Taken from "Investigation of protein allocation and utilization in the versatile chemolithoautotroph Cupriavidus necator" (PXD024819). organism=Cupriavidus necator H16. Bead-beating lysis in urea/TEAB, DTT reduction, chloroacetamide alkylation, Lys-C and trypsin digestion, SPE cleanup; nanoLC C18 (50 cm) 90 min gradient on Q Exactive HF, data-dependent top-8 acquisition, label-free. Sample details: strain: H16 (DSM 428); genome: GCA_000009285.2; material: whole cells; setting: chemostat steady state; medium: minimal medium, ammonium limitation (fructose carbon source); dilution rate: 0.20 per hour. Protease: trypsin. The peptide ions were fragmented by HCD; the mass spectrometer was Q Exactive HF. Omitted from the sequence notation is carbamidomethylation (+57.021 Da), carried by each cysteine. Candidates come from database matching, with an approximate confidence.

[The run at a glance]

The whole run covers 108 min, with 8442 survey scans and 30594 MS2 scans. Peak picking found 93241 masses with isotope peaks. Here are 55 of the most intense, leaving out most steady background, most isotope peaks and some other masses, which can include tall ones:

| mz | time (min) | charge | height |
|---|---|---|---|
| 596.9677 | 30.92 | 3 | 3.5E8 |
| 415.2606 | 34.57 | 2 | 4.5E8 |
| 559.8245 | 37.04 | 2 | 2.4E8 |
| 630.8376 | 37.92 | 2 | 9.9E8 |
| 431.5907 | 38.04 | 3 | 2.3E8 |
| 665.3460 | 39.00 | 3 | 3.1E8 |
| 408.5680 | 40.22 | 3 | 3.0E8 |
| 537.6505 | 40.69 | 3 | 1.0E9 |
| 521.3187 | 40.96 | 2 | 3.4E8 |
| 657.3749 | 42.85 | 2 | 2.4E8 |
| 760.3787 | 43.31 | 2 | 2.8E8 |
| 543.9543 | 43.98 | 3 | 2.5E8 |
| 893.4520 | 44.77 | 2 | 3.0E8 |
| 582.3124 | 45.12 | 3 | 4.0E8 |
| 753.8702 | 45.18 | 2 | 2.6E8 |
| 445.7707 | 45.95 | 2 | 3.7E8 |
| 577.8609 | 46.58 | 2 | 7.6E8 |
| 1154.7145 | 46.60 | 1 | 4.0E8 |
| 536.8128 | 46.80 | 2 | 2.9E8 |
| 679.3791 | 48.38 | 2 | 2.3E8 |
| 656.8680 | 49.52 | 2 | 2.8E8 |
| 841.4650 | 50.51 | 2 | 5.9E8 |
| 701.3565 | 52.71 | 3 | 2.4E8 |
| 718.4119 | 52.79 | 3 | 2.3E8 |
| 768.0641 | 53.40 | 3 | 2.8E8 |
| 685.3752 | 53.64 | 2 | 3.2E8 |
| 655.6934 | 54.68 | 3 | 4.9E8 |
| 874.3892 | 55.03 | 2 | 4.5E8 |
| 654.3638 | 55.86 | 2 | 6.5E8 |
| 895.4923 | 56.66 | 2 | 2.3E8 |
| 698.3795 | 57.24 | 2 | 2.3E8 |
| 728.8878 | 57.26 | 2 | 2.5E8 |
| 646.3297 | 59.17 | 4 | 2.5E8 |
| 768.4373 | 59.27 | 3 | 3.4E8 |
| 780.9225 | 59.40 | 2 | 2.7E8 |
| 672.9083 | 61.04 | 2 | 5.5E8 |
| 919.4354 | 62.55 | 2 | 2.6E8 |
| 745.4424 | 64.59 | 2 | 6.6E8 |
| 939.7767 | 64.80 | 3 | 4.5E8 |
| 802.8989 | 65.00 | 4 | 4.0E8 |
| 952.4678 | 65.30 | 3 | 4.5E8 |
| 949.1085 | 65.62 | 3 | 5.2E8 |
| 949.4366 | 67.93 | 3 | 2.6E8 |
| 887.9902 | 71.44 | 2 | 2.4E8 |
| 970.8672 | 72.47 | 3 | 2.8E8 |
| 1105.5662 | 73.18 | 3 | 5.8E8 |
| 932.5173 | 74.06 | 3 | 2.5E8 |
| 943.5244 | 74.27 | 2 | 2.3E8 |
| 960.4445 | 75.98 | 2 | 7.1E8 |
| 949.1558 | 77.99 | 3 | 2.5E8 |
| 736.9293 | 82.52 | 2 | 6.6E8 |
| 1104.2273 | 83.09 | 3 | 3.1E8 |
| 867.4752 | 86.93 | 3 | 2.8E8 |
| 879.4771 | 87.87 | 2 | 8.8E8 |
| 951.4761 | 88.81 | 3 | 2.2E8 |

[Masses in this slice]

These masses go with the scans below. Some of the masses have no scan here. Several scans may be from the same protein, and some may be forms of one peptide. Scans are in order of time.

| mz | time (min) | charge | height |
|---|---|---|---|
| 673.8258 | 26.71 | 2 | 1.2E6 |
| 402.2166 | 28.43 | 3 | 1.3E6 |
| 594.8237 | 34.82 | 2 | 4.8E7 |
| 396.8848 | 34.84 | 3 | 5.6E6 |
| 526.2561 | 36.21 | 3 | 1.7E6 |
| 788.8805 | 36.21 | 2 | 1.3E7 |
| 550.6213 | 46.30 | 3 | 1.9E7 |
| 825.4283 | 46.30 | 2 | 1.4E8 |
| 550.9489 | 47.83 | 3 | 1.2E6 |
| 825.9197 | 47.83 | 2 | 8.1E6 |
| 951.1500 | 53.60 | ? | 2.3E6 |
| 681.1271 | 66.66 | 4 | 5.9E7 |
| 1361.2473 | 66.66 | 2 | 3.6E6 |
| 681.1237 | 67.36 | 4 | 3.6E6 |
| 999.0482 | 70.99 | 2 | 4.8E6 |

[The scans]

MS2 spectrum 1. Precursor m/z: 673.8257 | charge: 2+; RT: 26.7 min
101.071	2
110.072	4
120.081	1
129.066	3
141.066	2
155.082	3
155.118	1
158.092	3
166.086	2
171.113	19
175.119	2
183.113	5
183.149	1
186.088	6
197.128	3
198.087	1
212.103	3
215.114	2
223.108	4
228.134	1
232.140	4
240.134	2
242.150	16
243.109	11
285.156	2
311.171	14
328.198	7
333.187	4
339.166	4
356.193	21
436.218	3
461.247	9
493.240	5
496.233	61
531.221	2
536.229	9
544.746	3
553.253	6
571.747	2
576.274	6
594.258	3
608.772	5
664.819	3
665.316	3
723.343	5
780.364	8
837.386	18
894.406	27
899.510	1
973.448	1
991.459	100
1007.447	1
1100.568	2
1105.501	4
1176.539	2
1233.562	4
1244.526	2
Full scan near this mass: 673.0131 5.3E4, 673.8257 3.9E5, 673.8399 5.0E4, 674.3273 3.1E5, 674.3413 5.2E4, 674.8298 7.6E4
Peak assignments:
- 175.119: y1
- 232.140: y2
- 333.187: y3
- 461.247: y4
- 576.274: y5
- 723.343: y6
- 780.364: y7
- 837.386: y8
- 894.406: y9
- 991.459: y10
- 496.233: y10++
- 1105.501: y11
- 553.253: y11++
- 1176.539: y12
- 1233.562: y13
- 171.113: b2
- 242.150: b3
- 356.193: b4
- 158.092: y1-NH3
- 215.114: y2-NH3
- 973.448: y10-H2O
- 544.746: y11-NH3++
- 608.772: y13-NH3++
- 339.166: b4-NH3
- 436.218: b5-NH3
- 493.240: b6-NH3
- 328.198: a4
- 664.819: prec-H2O++
- 665.316: prec-NH3++
- 129.066: int. GA
- 155.082: int. PG
- 186.088: int. AN
- 212.103: int. NP
- 243.109: int. GAN
- 531.221: int. PGGGFD
- 101.071: imm(Q)
- 120.081: imm(F)
Best hit: IGANPGGGFDQTGR [99%]
From: Probable extra-cytoplasmic solute receptor,putative component of transport system, tripartite tricarboxylate transport (TTT) family (H16_A3718, Q0K5E7)

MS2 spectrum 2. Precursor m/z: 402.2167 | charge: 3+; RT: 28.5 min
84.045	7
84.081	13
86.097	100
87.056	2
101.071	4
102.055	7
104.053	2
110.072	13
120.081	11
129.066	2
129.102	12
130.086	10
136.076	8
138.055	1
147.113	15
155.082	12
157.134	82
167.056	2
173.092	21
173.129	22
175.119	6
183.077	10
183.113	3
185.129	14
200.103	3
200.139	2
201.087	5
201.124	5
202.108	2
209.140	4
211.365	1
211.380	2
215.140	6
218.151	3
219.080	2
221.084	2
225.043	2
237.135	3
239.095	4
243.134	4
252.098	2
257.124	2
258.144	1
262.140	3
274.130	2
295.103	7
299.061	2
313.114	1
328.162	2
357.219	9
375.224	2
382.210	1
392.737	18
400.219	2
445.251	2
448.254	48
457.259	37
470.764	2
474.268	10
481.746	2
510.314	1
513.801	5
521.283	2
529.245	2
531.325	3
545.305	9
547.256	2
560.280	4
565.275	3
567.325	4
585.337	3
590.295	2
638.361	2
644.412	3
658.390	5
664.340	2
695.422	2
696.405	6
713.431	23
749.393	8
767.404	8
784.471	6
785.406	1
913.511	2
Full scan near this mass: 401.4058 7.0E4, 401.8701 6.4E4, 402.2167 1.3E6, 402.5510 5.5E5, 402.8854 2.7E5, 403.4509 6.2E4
Peak assignments:
- 147.113: y1
- 218.151: y2
- 474.268: y5
- 545.305: y6
- 658.390: y7
- 201.124: b2
- 258.144: b3
- 400.219: b5
- 547.256: b6
- 129.102: y1-H2O
- 130.086: y1-NH3
- 200.139: y2-H2O
- 183.113: b2-H2O
- 382.210: b5-H2O
- 529.245: b6-H2O
- 173.129: a2
- 200.103: int. GAA
- 257.124: int. AGQ
- 328.162: int. AAGQ
- 84.045: imm(Q-NH3)
- 84.081: imm(K-NH3)
- 86.097: imm(L/I)
- 101.071: imm(Q)
- 104.053: imm(M)
Best hit: SLGAAM[+15.9949]IAAGQAK [99%]
From: Probable extra-cytoplasmic solute receptor,putative component of transport system, tripartite tricarboxylate transport (TTT) family (H16_A3718, Q0K5E7)

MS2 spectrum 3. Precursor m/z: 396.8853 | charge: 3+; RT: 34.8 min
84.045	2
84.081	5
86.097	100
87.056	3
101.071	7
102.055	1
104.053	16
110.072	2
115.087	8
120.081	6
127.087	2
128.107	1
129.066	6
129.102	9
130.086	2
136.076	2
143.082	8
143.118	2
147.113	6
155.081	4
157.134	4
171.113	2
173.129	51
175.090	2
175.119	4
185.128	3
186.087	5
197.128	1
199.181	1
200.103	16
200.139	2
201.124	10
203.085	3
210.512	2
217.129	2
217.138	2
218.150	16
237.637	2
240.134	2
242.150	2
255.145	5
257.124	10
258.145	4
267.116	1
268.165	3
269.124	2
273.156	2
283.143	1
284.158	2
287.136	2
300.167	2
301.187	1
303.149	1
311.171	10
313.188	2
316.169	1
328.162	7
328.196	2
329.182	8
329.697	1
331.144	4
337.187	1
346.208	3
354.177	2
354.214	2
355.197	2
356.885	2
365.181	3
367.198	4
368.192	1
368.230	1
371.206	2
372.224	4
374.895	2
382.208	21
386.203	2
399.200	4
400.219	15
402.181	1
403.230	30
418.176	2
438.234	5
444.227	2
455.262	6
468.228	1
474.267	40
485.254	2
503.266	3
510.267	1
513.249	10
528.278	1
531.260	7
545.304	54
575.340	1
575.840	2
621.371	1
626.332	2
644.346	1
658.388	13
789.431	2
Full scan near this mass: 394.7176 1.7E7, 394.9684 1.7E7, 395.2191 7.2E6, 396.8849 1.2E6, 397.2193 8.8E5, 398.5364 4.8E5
Against scan 2, the neutral mass is about 15.99 Da lighter. Shared peaks include that scan's b2, b3, b5, y1, y2, y5, y6 and y7. Shifted by that mass: scan 2's b6 to 531.260.
Peak assignments:
- 147.113: y1
- 218.150: y2
- 346.208: y3
- 403.230: y4
- 474.267: y5
- 237.637: y5++
- 545.304: y6
- 273.156: y6++
- 658.388: y7
- 329.697: y7++
- 789.431: y8
- 201.124: b2
- 258.145: b3
- 329.182: b4
- 400.219: b5
- 531.260: b6
- 644.346: b7
- 129.102: y1-H2O
- 130.086: y1-NH3
- 200.139: y2-H2O
- 328.196: y3-H2O
- 386.203: y4-NH3
- 528.278: y6-NH3
- 240.134: b3-H2O
- 311.171: b4-H2O
- 382.208: b5-H2O
- 513.249: b6-H2O
- 626.332: b7-H2O
- 173.129: a2
- 301.187: a4
- 372.224: a5
- 503.266: a6
- 115.087: int. AA-CO
- 129.066: int. GA
- 143.082: int. AA
- 143.118: int. LG-CO
- 157.134: int. IA-CO
- 171.113: int. LG
- 175.090: int. AM-CO
- 185.128: int. IA
- 186.087: int. GQ
- 200.103: int. QA
- 203.085: int. AM
- 242.150: int. LGA
- 257.124: int. AGQ
- 313.188: int. LGAA
- 316.169: int. AMI
- 328.162: int. AAGQ
- 331.144: int. GAAM
- 84.045: imm(Q-NH3)
- 84.081: imm(K-NH3)
- 86.097: imm(L/I)
- 101.071: imm(Q)
- 104.053: imm(M)
Best hit: SLGAAMIAAGQAK [99%]
From: Probable extra-cytoplasmic solute receptor,putative component of transport system, tripartite tricarboxylate transport (TTT) family (H16_A3718, Q0K5E7)

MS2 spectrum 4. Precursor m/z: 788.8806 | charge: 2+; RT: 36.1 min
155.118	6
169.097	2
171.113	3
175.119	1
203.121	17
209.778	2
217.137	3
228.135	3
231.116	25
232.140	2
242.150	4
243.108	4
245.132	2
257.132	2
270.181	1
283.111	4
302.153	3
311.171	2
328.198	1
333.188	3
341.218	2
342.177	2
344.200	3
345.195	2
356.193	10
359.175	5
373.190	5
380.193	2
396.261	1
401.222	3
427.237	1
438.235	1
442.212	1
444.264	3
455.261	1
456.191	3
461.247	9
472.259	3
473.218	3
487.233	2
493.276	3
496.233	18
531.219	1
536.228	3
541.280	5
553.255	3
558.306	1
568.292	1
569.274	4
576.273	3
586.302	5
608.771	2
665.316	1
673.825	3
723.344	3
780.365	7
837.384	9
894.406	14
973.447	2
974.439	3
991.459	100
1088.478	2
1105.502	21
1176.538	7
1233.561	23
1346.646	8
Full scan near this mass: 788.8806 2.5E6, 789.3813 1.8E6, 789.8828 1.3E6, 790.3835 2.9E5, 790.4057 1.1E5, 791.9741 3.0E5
Relative to scan 1, the neutral mass is about 230.11 Da heavier. Shared peaks include scan 1's y8, y9, y10, y10++, y11, y11++, y12 and y13. Moved by the same mass: scan 1's b2 to 401.222 (b4 here), b3 to 472.259 (b5 here), b4 to 586.302 (b6 here).
Peak assignments:
- 175.119: y1
- 232.140: y2
- 333.188: y3
- 461.247: y4
- 576.273: y5
- 723.344: y6
- 780.365: y7
- 837.384: y8
- 894.406: y9
- 991.459: y10
- 496.233: y10++
- 1105.502: y11
- 553.255: y11++
- 1176.538: y12
- 1233.561: y13
- 1346.646: y14
- 673.825: y14++
- 231.116: b2
- 344.200: b3
- 401.222: b4
- 472.259: b5
- 586.302: b6
- 973.447: y10-H2O
- 974.439: y10-NH3
- 487.233: y10-H2O++
- 1088.478: y11-NH3
- 608.771: y13-NH3++
- 665.316: y14-NH3++
- 568.292: b6-H2O
- 569.274: b6-NH3
- 203.121: a2
- 444.264: a5
- 558.306: a6
- 171.113: int. IG
- 217.137: int. MI-CO
- 242.150: int. IGA
- 243.108: int. GAN
- 245.132: int. MI
- 302.153: int. MIG
- 356.193: int. IGAN
- 373.190: int. MIGA
- 531.219: int. PGGGFD
Best hit: VMIGANPGGGFDQTGR [99%]
From: Probable extra-cytoplasmic solute receptor,putative component of transport system, tripartite tricarboxylate transport (TTT) family (H16_A3718, Q0K5E7)

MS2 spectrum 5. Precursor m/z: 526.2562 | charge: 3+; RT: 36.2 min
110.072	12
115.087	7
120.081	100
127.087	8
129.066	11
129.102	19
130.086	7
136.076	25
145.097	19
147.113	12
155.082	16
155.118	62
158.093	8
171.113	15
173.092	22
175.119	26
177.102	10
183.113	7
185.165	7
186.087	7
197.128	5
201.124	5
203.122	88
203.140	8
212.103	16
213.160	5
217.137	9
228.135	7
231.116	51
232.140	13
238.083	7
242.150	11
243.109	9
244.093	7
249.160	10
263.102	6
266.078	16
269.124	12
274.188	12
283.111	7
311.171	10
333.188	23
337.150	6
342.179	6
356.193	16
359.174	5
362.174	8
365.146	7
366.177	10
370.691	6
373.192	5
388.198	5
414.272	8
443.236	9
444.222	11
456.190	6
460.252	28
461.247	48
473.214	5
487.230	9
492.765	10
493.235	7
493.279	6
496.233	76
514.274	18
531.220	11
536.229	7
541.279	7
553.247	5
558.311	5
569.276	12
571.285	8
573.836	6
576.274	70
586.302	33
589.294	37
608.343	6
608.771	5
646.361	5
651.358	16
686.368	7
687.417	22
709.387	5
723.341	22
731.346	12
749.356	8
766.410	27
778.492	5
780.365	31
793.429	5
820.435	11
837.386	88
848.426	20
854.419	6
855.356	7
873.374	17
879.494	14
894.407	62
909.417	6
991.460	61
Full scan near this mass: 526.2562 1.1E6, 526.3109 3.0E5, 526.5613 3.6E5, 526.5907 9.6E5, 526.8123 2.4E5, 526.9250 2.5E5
The same neutral mass as scan 4, in a different charge state and at about the same time. The peaks in common include that scan's y4, y5, y6, y7, y8, y9, y10 and y10++.
Peak assignments:
- 175.119: y1
- 232.140: y2
- 333.188: y3
- 461.247: y4
- 576.274: y5
- 723.341: y6
- 362.174: y6++
- 780.365: y7
- 837.386: y8
- 894.407: y9
- 991.460: y10
- 496.233: y10++
- 493.235: y15+++
- 231.116: b2
- 586.302: b6
- 854.419: b10
- 158.093: y1-NH3
- 443.236: y4-H2O
- 444.222: y4-NH3
- 487.230: y10-H2O++
- 608.771: y13-NH3++
- 569.276: b6-NH3
- 203.122: a2
- 558.311: a6
- 127.087: int. PG-CO
- 129.066: int. GA
- 155.082: int. PG
- 171.113: int. IG
- 186.087: int. AN
- 212.103: int. NP
- 242.150: int. IGA
- 243.109: int. GAN
- 244.093: int. DQ
- 263.102: int. FD
- 269.124: int. NPG
- 356.193: int. IGAN
- 373.192: int. MIGA
- 531.220: int. PGGGFD
- 120.081: imm(F)
Best hit: VMIGANPGGGFDQTGR [99%]
From: Probable extra-cytoplasmic solute receptor,putative component of transport system, tripartite tricarboxylate transport (TTT) family (H16_A3718, Q0K5E7)

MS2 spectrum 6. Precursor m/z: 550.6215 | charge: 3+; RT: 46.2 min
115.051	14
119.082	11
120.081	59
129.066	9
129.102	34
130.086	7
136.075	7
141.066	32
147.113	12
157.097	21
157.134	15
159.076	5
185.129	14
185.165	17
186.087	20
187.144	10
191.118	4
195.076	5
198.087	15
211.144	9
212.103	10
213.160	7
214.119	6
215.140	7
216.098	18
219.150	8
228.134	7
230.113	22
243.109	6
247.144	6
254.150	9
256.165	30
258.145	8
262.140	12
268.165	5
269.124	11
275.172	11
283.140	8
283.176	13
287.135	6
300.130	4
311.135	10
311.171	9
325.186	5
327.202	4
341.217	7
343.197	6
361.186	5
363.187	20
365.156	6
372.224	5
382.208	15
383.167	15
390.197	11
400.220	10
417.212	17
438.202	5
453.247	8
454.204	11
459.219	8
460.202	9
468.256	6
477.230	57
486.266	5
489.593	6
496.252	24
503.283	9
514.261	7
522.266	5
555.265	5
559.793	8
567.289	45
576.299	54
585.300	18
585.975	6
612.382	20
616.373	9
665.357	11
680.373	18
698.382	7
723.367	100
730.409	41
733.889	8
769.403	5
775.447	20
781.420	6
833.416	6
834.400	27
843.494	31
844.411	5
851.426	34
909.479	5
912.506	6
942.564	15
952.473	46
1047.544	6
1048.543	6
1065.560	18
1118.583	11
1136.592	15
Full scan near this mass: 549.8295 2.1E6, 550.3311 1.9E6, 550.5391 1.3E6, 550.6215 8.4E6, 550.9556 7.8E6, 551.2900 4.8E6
Peak assignments:
- 147.113: y1
- 262.140: y2
- 363.187: y3
- 477.230: y4
- 576.299: y5
- 723.367: y6
- 851.426: y7
- 952.473: y8
- 1065.560: y9
- 1136.592: y10
- 115.051: b2
- 186.087: b3
- 243.109: b4
- 300.130: b5
- 514.261: b7
- 585.300: b8
- 698.382: b9
- 129.102: y1-H2O
- 130.086: y1-NH3
- 459.219: y4-H2O
- 460.202: y4-NH3
- 230.113: y4-H2O++
- 833.416: y7-H2O
- 834.400: y7-NH3
- 417.212: y7-H2O++
- 1047.544: y9-H2O
- 1118.583: y10-H2O
- 559.793: y10-H2O++
- 383.167: b6-H2O
- 496.252: b7-H2O
- 567.289: b8-H2O
- 680.373: b9-H2O
- 781.420: b10-H2O
- 909.479: b11-H2O
- 486.266: a7
- 129.066: int. GA
- 141.066: int. GT-H2O
- 157.134: int. IA-CO
- 159.076: int. GT
- 185.129: int. IA
- 187.144: int. TI-CO
- 198.087: int. NT-H2O
- 214.119: int. VN
- 215.140: int. TI
- 216.098: int. NT
- 219.150: int. FV-CO
- 247.144: int. FV
- 287.135: int. AGGT
- 325.186: int. LTQ-H2O
- 343.197: int. LTQ
- 361.186: int. FVN
- 120.081: imm(F)
- 1048.543: y9-H2O M+1
Best hit: GGAGGTIALTQFVNTDK [99%]
From: Probable extra-cytoplasmic solute receptor,putative component of transport system, tripartite tricarboxylate transport (TTT) family (H16_A3718, Q0K5E7)

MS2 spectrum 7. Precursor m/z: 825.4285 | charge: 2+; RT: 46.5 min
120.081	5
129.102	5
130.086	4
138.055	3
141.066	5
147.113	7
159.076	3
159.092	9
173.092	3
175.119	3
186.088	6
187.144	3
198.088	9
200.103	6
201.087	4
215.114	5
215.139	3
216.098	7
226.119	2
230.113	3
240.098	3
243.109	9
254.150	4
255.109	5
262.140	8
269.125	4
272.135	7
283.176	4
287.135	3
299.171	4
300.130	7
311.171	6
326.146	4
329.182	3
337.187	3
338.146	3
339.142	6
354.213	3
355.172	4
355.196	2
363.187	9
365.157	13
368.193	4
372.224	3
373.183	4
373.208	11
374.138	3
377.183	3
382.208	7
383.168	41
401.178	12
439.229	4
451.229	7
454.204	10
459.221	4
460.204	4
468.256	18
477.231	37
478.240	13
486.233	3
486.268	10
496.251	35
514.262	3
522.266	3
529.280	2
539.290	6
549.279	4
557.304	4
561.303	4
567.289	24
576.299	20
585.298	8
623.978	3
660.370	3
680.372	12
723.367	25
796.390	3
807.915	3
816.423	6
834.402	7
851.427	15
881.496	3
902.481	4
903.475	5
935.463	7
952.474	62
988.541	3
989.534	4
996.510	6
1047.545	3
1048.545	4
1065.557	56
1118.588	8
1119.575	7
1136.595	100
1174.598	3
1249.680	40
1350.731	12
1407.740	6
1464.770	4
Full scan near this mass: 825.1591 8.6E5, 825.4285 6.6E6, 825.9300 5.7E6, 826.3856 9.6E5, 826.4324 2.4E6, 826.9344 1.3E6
The same neutral mass as scan 6, in a different charge state and at about the same time. Recurring here: that scan's y3, y4, y5, y6, y7, y8, y9 and y10.
Peak assignments:
- 147.113: y1
- 262.140: y2
- 363.187: y3
- 477.231: y4
- 576.299: y5
- 723.367: y6
- 851.427: y7
- 952.474: y8
- 1065.557: y9
- 1136.595: y10
- 1249.680: y11
- 1350.731: y12
- 1407.740: y13
- 1464.770: y14
- 186.088: b3
- 243.109: b4
- 300.130: b5
- 401.178: b6
- 514.262: b7
- 585.298: b8
- 129.102: y1-H2O
- 130.086: y1-NH3
- 459.221: y4-H2O
- 460.204: y4-NH3
- 834.402: y7-NH3
- 1047.545: y9-H2O
- 1118.588: y10-H2O
- 1119.575: y10-NH3
- 383.168: b6-H2O
- 496.251: b7-H2O
- 567.289: b8-H2O
- 680.372: b9-H2O
- 215.114: a4
- 272.135: a5
- 373.183: a6
- 486.268: a7
- 557.304: a8
- 816.423: prec-H2O++
- 141.066: int. GT-H2O
- 159.076: int. GT
- 187.144: int. TI-CO
- 198.088: int. NT-H2O
- 215.139: int. TI
- 216.098: int. NT
- 230.113: int. TQ
- 287.135: int. AGGT
- 329.182: int. GGTI
- 377.183: int. TQF
- 120.081: imm(F)
- 1048.545: y9-H2O M+1
Best hit: GGAGGTIALTQFVNTDK [99%]
From: Probable extra-cytoplasmic solute receptor,putative component of transport system, tripartite tricarboxylate transport (TTT) family (H16_A3718, Q0K5E7)

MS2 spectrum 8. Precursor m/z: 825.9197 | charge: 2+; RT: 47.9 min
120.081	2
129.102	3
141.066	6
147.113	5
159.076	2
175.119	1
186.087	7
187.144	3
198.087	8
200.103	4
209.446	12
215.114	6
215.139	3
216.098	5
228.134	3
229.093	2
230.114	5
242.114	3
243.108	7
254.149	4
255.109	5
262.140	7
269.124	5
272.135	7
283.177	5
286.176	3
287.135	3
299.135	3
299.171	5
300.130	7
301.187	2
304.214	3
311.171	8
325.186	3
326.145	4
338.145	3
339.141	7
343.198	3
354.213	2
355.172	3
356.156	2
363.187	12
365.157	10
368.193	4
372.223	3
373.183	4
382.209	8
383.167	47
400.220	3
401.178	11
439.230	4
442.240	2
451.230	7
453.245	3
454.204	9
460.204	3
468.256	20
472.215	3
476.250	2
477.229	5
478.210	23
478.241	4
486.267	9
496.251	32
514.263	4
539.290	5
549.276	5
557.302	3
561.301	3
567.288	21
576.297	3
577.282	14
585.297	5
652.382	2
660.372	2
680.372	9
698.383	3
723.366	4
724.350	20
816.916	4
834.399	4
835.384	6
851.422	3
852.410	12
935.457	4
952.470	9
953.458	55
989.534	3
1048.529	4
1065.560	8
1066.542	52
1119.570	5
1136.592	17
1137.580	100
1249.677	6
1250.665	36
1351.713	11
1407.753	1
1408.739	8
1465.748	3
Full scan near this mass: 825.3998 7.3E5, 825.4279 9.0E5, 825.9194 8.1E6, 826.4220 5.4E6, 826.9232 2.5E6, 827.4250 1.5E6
Compared with scan 6, the neutral mass is about 0.98 Da heavier. The peaks in common include scan 6's b4, b5, b7, b8, b9, y1, y2 and y3. Shifted by that mass: that scan's y4 to 478.210, y5 to 577.282, y6 to 724.350, y7 to 852.410, y8 to 953.458.
Peak assignments:
- 147.113: y1
- 262.140: y2
- 363.187: y3
- 478.210: y4
- 577.282: y5
- 724.350: y6
- 852.410: y7
- 953.458: y8
- 477.229: y8++
- 1066.542: y9
- 1137.580: y10
- 1250.665: y11
- 1351.713: y12
- 1408.739: y13
- 1465.748: y14
- 186.087: b3
- 243.108: b4
- 300.130: b5
- 401.178: b6
- 514.263: b7
- 585.297: b8
- 698.383: b9
- 129.102: y1-H2O
- 460.204: y4-H2O
- 834.399: y7-H2O
- 835.384: y7-NH3
- 1048.529: y9-H2O
- 1119.570: y10-H2O
- 383.167: b6-H2O
- 496.251: b7-H2O
- 567.288: b8-H2O
- 680.372: b9-H2O
- 215.114: a4
- 272.135: a5
- 373.183: a6
- 486.267: a7
- 557.302: a8
- 816.916: prec-H2O++
- 141.066: int. GT-H2O
- 159.076: int. GT
- 187.144: int. TI-CO
- 198.087: int. GGT-H2O
- 215.139: int. TI
- 216.098: int. GGT
- 230.114: int. TQ
- 286.176: int. TIA
- 287.135: int. AGGT
- 325.186: int. LTQ-H2O
- 343.198: int. LTQ
- 476.250: int. TQFV
- 120.081: imm(F)
Best hit: GGAGGTIALTQFVN[+0.9840]TDK [98%]
From: Probable extra-cytoplasmic solute receptor,putative component of transport system, tripartite tricarboxylate transport (TTT) family (H16_A3718, Q0K5E7)

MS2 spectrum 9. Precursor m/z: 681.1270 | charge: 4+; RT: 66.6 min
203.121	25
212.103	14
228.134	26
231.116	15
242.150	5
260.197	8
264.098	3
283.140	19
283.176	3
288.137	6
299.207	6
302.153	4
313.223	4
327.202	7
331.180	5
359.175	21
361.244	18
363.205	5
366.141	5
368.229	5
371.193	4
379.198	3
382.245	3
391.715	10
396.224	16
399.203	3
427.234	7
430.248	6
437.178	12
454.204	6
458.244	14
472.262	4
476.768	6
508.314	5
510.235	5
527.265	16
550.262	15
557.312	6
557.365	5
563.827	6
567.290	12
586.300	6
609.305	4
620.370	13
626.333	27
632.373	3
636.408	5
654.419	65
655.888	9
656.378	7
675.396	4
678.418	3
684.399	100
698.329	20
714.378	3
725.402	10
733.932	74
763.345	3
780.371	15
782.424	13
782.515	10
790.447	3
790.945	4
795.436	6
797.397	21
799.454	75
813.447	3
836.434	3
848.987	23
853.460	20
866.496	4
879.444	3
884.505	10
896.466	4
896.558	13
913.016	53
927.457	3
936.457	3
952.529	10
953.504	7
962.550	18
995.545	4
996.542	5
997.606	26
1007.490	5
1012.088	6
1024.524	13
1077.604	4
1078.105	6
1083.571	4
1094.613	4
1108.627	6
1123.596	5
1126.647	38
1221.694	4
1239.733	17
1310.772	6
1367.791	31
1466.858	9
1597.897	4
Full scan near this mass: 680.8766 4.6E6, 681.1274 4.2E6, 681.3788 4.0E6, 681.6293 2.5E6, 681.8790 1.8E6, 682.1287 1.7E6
Peak assignments:
- 260.197: y2
- 361.244: y3
- 557.365: y5
- 654.419: y6
- 782.515: y7
- 896.558: y8
- 997.606: y9
- 1126.647: y10
- 563.827: y10++
- 1239.733: y11
- 620.370: y11++
- 1310.772: y12
- 655.888: y12++
- 1367.791: y13
- 684.399: y13++
- 1466.858: y14
- 733.932: y14++
- 1597.897: y15
- 799.454: y15++
- 848.987: y16++
- 884.505: y17++
- 913.016: y18++
- 962.550: y19++
- 1012.088: y20++
- 1077.604: y21++
- 454.204: b5
- 567.290: b6
- 698.329: b7
- 797.397: b8
- 896.466: b9
- 1024.524: b11
- 1123.596: b12
- 636.408: y6-H2O
- 1108.627: y10-H2O
- 675.396: y13-H2O++
- 790.447: y15-H2O++
- 790.945: y15-NH3++
- 366.141: b4-NH3
- 437.178: b5-NH3
- 550.262: b6-NH3
- 780.371: b8-NH3
- 879.444: b9-NH3
- 936.457: b10-NH3
- 1007.490: b11-NH3
- 203.121: int. MV-CO
- 212.103: int. NP
- 228.134: int. VGA
- 231.116: int. MV
- 242.150: int. GAI
- 283.140: int. PNA
- 288.137: int. MVG
- 302.153: int. AVM
- 327.202: int. VVGA
- 359.175: int. GAVM
- 371.193: int. GAIE
- 396.224: int. PNAL
- 508.314: int. PPVTL
- 527.265: int. PNALM
- 626.333: int. PNALMV
- 1078.105: y21++ M+1
Best hit: GNPNALMVVGAVMVGAIETNKPPVTLK with an M+1 precursor [99%]
From: Probable extra-cytoplasmic solute receptor,putative component of transport system, tripartite tricarboxylate transport (TTT) family (H16_A3718, Q0K5E7)

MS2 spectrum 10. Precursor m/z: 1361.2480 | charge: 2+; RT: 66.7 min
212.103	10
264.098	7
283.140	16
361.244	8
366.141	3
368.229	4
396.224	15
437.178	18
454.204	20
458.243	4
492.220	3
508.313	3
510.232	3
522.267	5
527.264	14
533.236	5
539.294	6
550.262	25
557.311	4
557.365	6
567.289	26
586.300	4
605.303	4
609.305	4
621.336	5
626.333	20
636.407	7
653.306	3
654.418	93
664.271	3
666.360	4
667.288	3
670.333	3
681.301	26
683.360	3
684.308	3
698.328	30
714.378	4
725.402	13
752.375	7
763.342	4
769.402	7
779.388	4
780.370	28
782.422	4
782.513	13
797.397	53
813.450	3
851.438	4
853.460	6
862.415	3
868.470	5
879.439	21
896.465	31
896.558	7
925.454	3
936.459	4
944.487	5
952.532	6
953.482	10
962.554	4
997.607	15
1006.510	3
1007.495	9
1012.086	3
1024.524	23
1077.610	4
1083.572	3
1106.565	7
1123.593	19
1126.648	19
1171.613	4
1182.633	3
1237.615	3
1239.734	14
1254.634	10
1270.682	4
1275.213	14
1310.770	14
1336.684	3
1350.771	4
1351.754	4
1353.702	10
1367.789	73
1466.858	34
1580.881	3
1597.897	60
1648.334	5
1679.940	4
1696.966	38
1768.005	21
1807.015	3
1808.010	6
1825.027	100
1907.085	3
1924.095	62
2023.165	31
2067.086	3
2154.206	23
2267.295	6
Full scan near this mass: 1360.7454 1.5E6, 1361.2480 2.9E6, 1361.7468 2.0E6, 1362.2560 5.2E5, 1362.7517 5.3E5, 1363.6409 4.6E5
Peak assignments:
- 361.244: y3
- 557.365: y5
- 654.418: y6
- 782.513: y7
- 896.558: y8
- 997.607: y9
- 1126.648: y10
- 1239.734: y11
- 1310.770: y12
- 1367.789: y13
- 1466.858: y14
- 1597.897: y15
- 1696.966: y16
- 1768.005: y17
- 1825.027: y18
- 1924.095: y19
- 962.554: y19++
- 2023.165: y20
- 1012.086: y20++
- 2154.206: y21
- 1077.610: y21++
- 2267.295: y22
- 1275.213: y25++
- 454.204: b5
- 567.289: b6
- 698.328: b7
- 797.397: b8
- 896.465: b9
- 953.482: b10
- 1024.524: b11
- 1123.593: b12
- 1254.634: b13
- 1353.702: b14
- 2067.086: b21
- 636.407: y6-H2O
- 1350.771: y13-NH3
- 1580.881: y15-NH3
- 1679.940: y16-NH3
- 1807.015: y18-H2O
- 1808.010: y18-NH3
- 366.141: b4-NH3
- 437.178: b5-NH3
- 550.262: b6-NH3
- 681.301: b7-NH3
- 779.388: b8-H2O
- 780.370: b8-NH3
- 879.439: b9-NH3
- 936.459: b10-NH3
- 1006.510: b11-H2O
- 1007.495: b11-NH3
- 1106.565: b12-NH3
- 1237.615: b13-NH3
- 1336.684: b14-NH3
- 1171.613: b24-H2O++
- 539.294: a6
- 670.333: a7
- 769.402: a8
- 868.470: a9
- 212.103: int. NP
- 283.140: int. PNA
- 396.224: int. PNAL
- 508.313: int. PPVTL
- 527.264: int. PNALM
- 626.333: int. PNALMV
Best hit: GNPNALMVVGAVMVGAIETNKPPVTLK with an M+1 precursor [99%]
From: Probable extra-cytoplasmic solute receptor,putative component of transport system, tripartite tricarboxylate transport (TTT) family (H16_A3718, Q0K5E7)

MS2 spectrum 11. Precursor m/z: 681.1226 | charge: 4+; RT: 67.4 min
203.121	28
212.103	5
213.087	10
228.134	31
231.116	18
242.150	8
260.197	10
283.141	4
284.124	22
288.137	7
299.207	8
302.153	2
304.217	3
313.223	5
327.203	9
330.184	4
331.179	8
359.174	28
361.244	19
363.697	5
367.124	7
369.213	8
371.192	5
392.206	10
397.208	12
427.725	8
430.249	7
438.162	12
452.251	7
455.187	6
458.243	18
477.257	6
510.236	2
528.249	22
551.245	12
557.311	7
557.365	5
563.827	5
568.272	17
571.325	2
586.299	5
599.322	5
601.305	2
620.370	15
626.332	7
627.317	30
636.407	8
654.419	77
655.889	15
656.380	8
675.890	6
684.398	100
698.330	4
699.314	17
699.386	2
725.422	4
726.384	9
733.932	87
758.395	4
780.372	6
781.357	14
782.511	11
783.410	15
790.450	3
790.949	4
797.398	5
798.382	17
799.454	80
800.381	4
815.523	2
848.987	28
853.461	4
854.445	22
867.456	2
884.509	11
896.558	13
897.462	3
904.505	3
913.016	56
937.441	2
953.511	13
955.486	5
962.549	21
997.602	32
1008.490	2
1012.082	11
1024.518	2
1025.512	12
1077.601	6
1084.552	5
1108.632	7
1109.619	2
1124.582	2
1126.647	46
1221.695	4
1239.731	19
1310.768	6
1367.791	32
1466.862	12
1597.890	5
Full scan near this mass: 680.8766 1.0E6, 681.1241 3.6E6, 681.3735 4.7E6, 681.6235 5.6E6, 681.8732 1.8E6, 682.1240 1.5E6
Peak assignments:
- 260.197: y2
- 361.244: y3
- 557.365: y5
- 654.419: y6
- 782.511: y7
- 896.558: y8
- 997.602: y9
- 1126.647: y10
- 563.827: y10++
- 1239.731: y11
- 620.370: y11++
- 1310.768: y12
- 655.889: y12++
- 1367.791: y13
- 684.398: y13++
- 1466.862: y14
- 733.932: y14++
- 1597.890: y15
- 799.454: y15++
- 848.987: y16++
- 884.509: y17++
- 913.016: y18++
- 962.549: y19++
- 1012.082: y20++
- 1077.601: y21++
- 455.187: b5
- 568.272: b6
- 699.314: b7
- 798.382: b8
- 1025.512: b11
- 1124.582: b12
- 636.407: y6-H2O
- 1108.632: y10-H2O
- 1109.619: y10-NH3
- 675.890: y13-NH3++
- 725.422: y14-NH3++
- 790.450: y15-H2O++
- 904.505: y18-NH3++
- 367.124: b4-NH3
- 438.162: b5-NH3
- 551.245: b6-NH3
- 780.372: b8-H2O
- 781.357: b8-NH3
- 937.441: b10-NH3
- 1008.490: b11-NH3
- 203.121: int. MV-CO
- 212.103: int. PN
- 213.087: int. N[+0.9840]P
- 228.134: int. VGA
- 231.116: int. MV
- 242.150: int. GAI
- 283.141: int. PNA
- 288.137: int. MVG
- 302.153: int. AVM
- 327.203: int. VVGA
- 330.184: int. MVV
- 359.174: int. GAVM
- 371.192: int. GAIE
- 626.332: int. PNALMV
- 790.949: y15-H2O++ M+1
Best hit: GN[+0.9840]PNALMVVGAVMVGAIETNKPPVTLK [75%] / GNPN[+0.9840]ALMVVGAVMVGAIETNKPPVTLK [20%]
From: Probable extra-cytoplasmic solute receptor,putative component of transport system, tripartite tricarboxylate transport (TTT) family (H16_A3718, Q0K5E7)

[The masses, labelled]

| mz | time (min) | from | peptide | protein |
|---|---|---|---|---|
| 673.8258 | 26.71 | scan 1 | IGANPGGGFDQTGR | Probable extra-cytoplasmic solute receptor,putative component of transport system, tripartite tricarboxylate transport (TTT) family (Q0K5E7) |
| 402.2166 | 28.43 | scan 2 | SLGAAM[+15.9949]IAAGQAK | Probable extra-cytoplasmic solute receptor,putative component of transport system, tripartite tricarboxylate transport (TTT) family (Q0K5E7) |
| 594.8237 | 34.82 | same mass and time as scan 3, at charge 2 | SLGAAMIAAGQAK | Probable extra-cytoplasmic solute receptor,putative component of transport system, tripartite tricarboxylate transport (TTT) family (Q0K5E7) |
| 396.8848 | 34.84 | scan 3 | SLGAAMIAAGQAK | Probable extra-cytoplasmic solute receptor,putative component of transport system, tripartite tricarboxylate transport (TTT) family (Q0K5E7) |
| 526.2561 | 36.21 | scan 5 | VMIGANPGGGFDQTGR | Probable extra-cytoplasmic solute receptor,putative component of transport system, tripartite tricarboxylate transport (TTT) family (Q0K5E7) |
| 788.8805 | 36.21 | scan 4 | VMIGANPGGGFDQTGR | Probable extra-cytoplasmic solute receptor,putative component of transport system, tripartite tricarboxylate transport (TTT) family (Q0K5E7) |
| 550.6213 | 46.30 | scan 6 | GGAGGTIALTQFVNTDK | Probable extra-cytoplasmic solute receptor,putative component of transport system, tripartite tricarboxylate transport (TTT) family (Q0K5E7) |
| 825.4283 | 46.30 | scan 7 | GGAGGTIALTQFVNTDK | Probable extra-cytoplasmic solute receptor,putative component of transport system, tripartite tricarboxylate transport (TTT) family (Q0K5E7) |
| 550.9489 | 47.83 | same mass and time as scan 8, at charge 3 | GGAGGTIALTQFVN[+0.9840]TDK | Probable extra-cytoplasmic solute receptor,putative component of transport system, tripartite tricarboxylate transport (TTT) family (Q0K5E7) |
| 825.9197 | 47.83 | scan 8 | GGAGGTIALTQFVN[+0.9840]TDK | Probable extra-cytoplasmic solute receptor,putative component of transport system, tripartite tricarboxylate transport (TTT) family (Q0K5E7) |
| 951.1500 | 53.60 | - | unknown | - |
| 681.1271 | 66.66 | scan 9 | GNPNALMVVGAVMVGAIETNKPPVTLK with an M+1 precursor | Probable extra-cytoplasmic solute receptor,putative component of transport system, tripartite tricarboxylate transport (TTT) family (Q0K5E7) |
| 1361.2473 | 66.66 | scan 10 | GNPNALMVVGAVMVGAIETNKPPVTLK with an M+1 precursor | Probable extra-cytoplasmic solute receptor,putative component of transport system, tripartite tricarboxylate transport (TTT) family (Q0K5E7) |
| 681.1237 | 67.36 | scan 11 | GN[+0.9840]PNALMVVGAVMVGAIETNKPPVTLK (site uncertain) | Probable extra-cytoplasmic solute receptor,putative component of transport system, tripartite tricarboxylate transport (TTT) family (Q0K5E7) |
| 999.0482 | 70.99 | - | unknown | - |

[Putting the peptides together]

- Scans 1, 2, 3, 4, 5, 6, 7, 8, 9, 10 and 11: 5 peptides of Probable extra-cytoplasmic solute receptor,putative component of transport system, tripartite tricarboxylate transport (TTT) family (H16_A3718, Q0K5E7). These scans cover residues 35-63 and 71-114 of its 322 residues.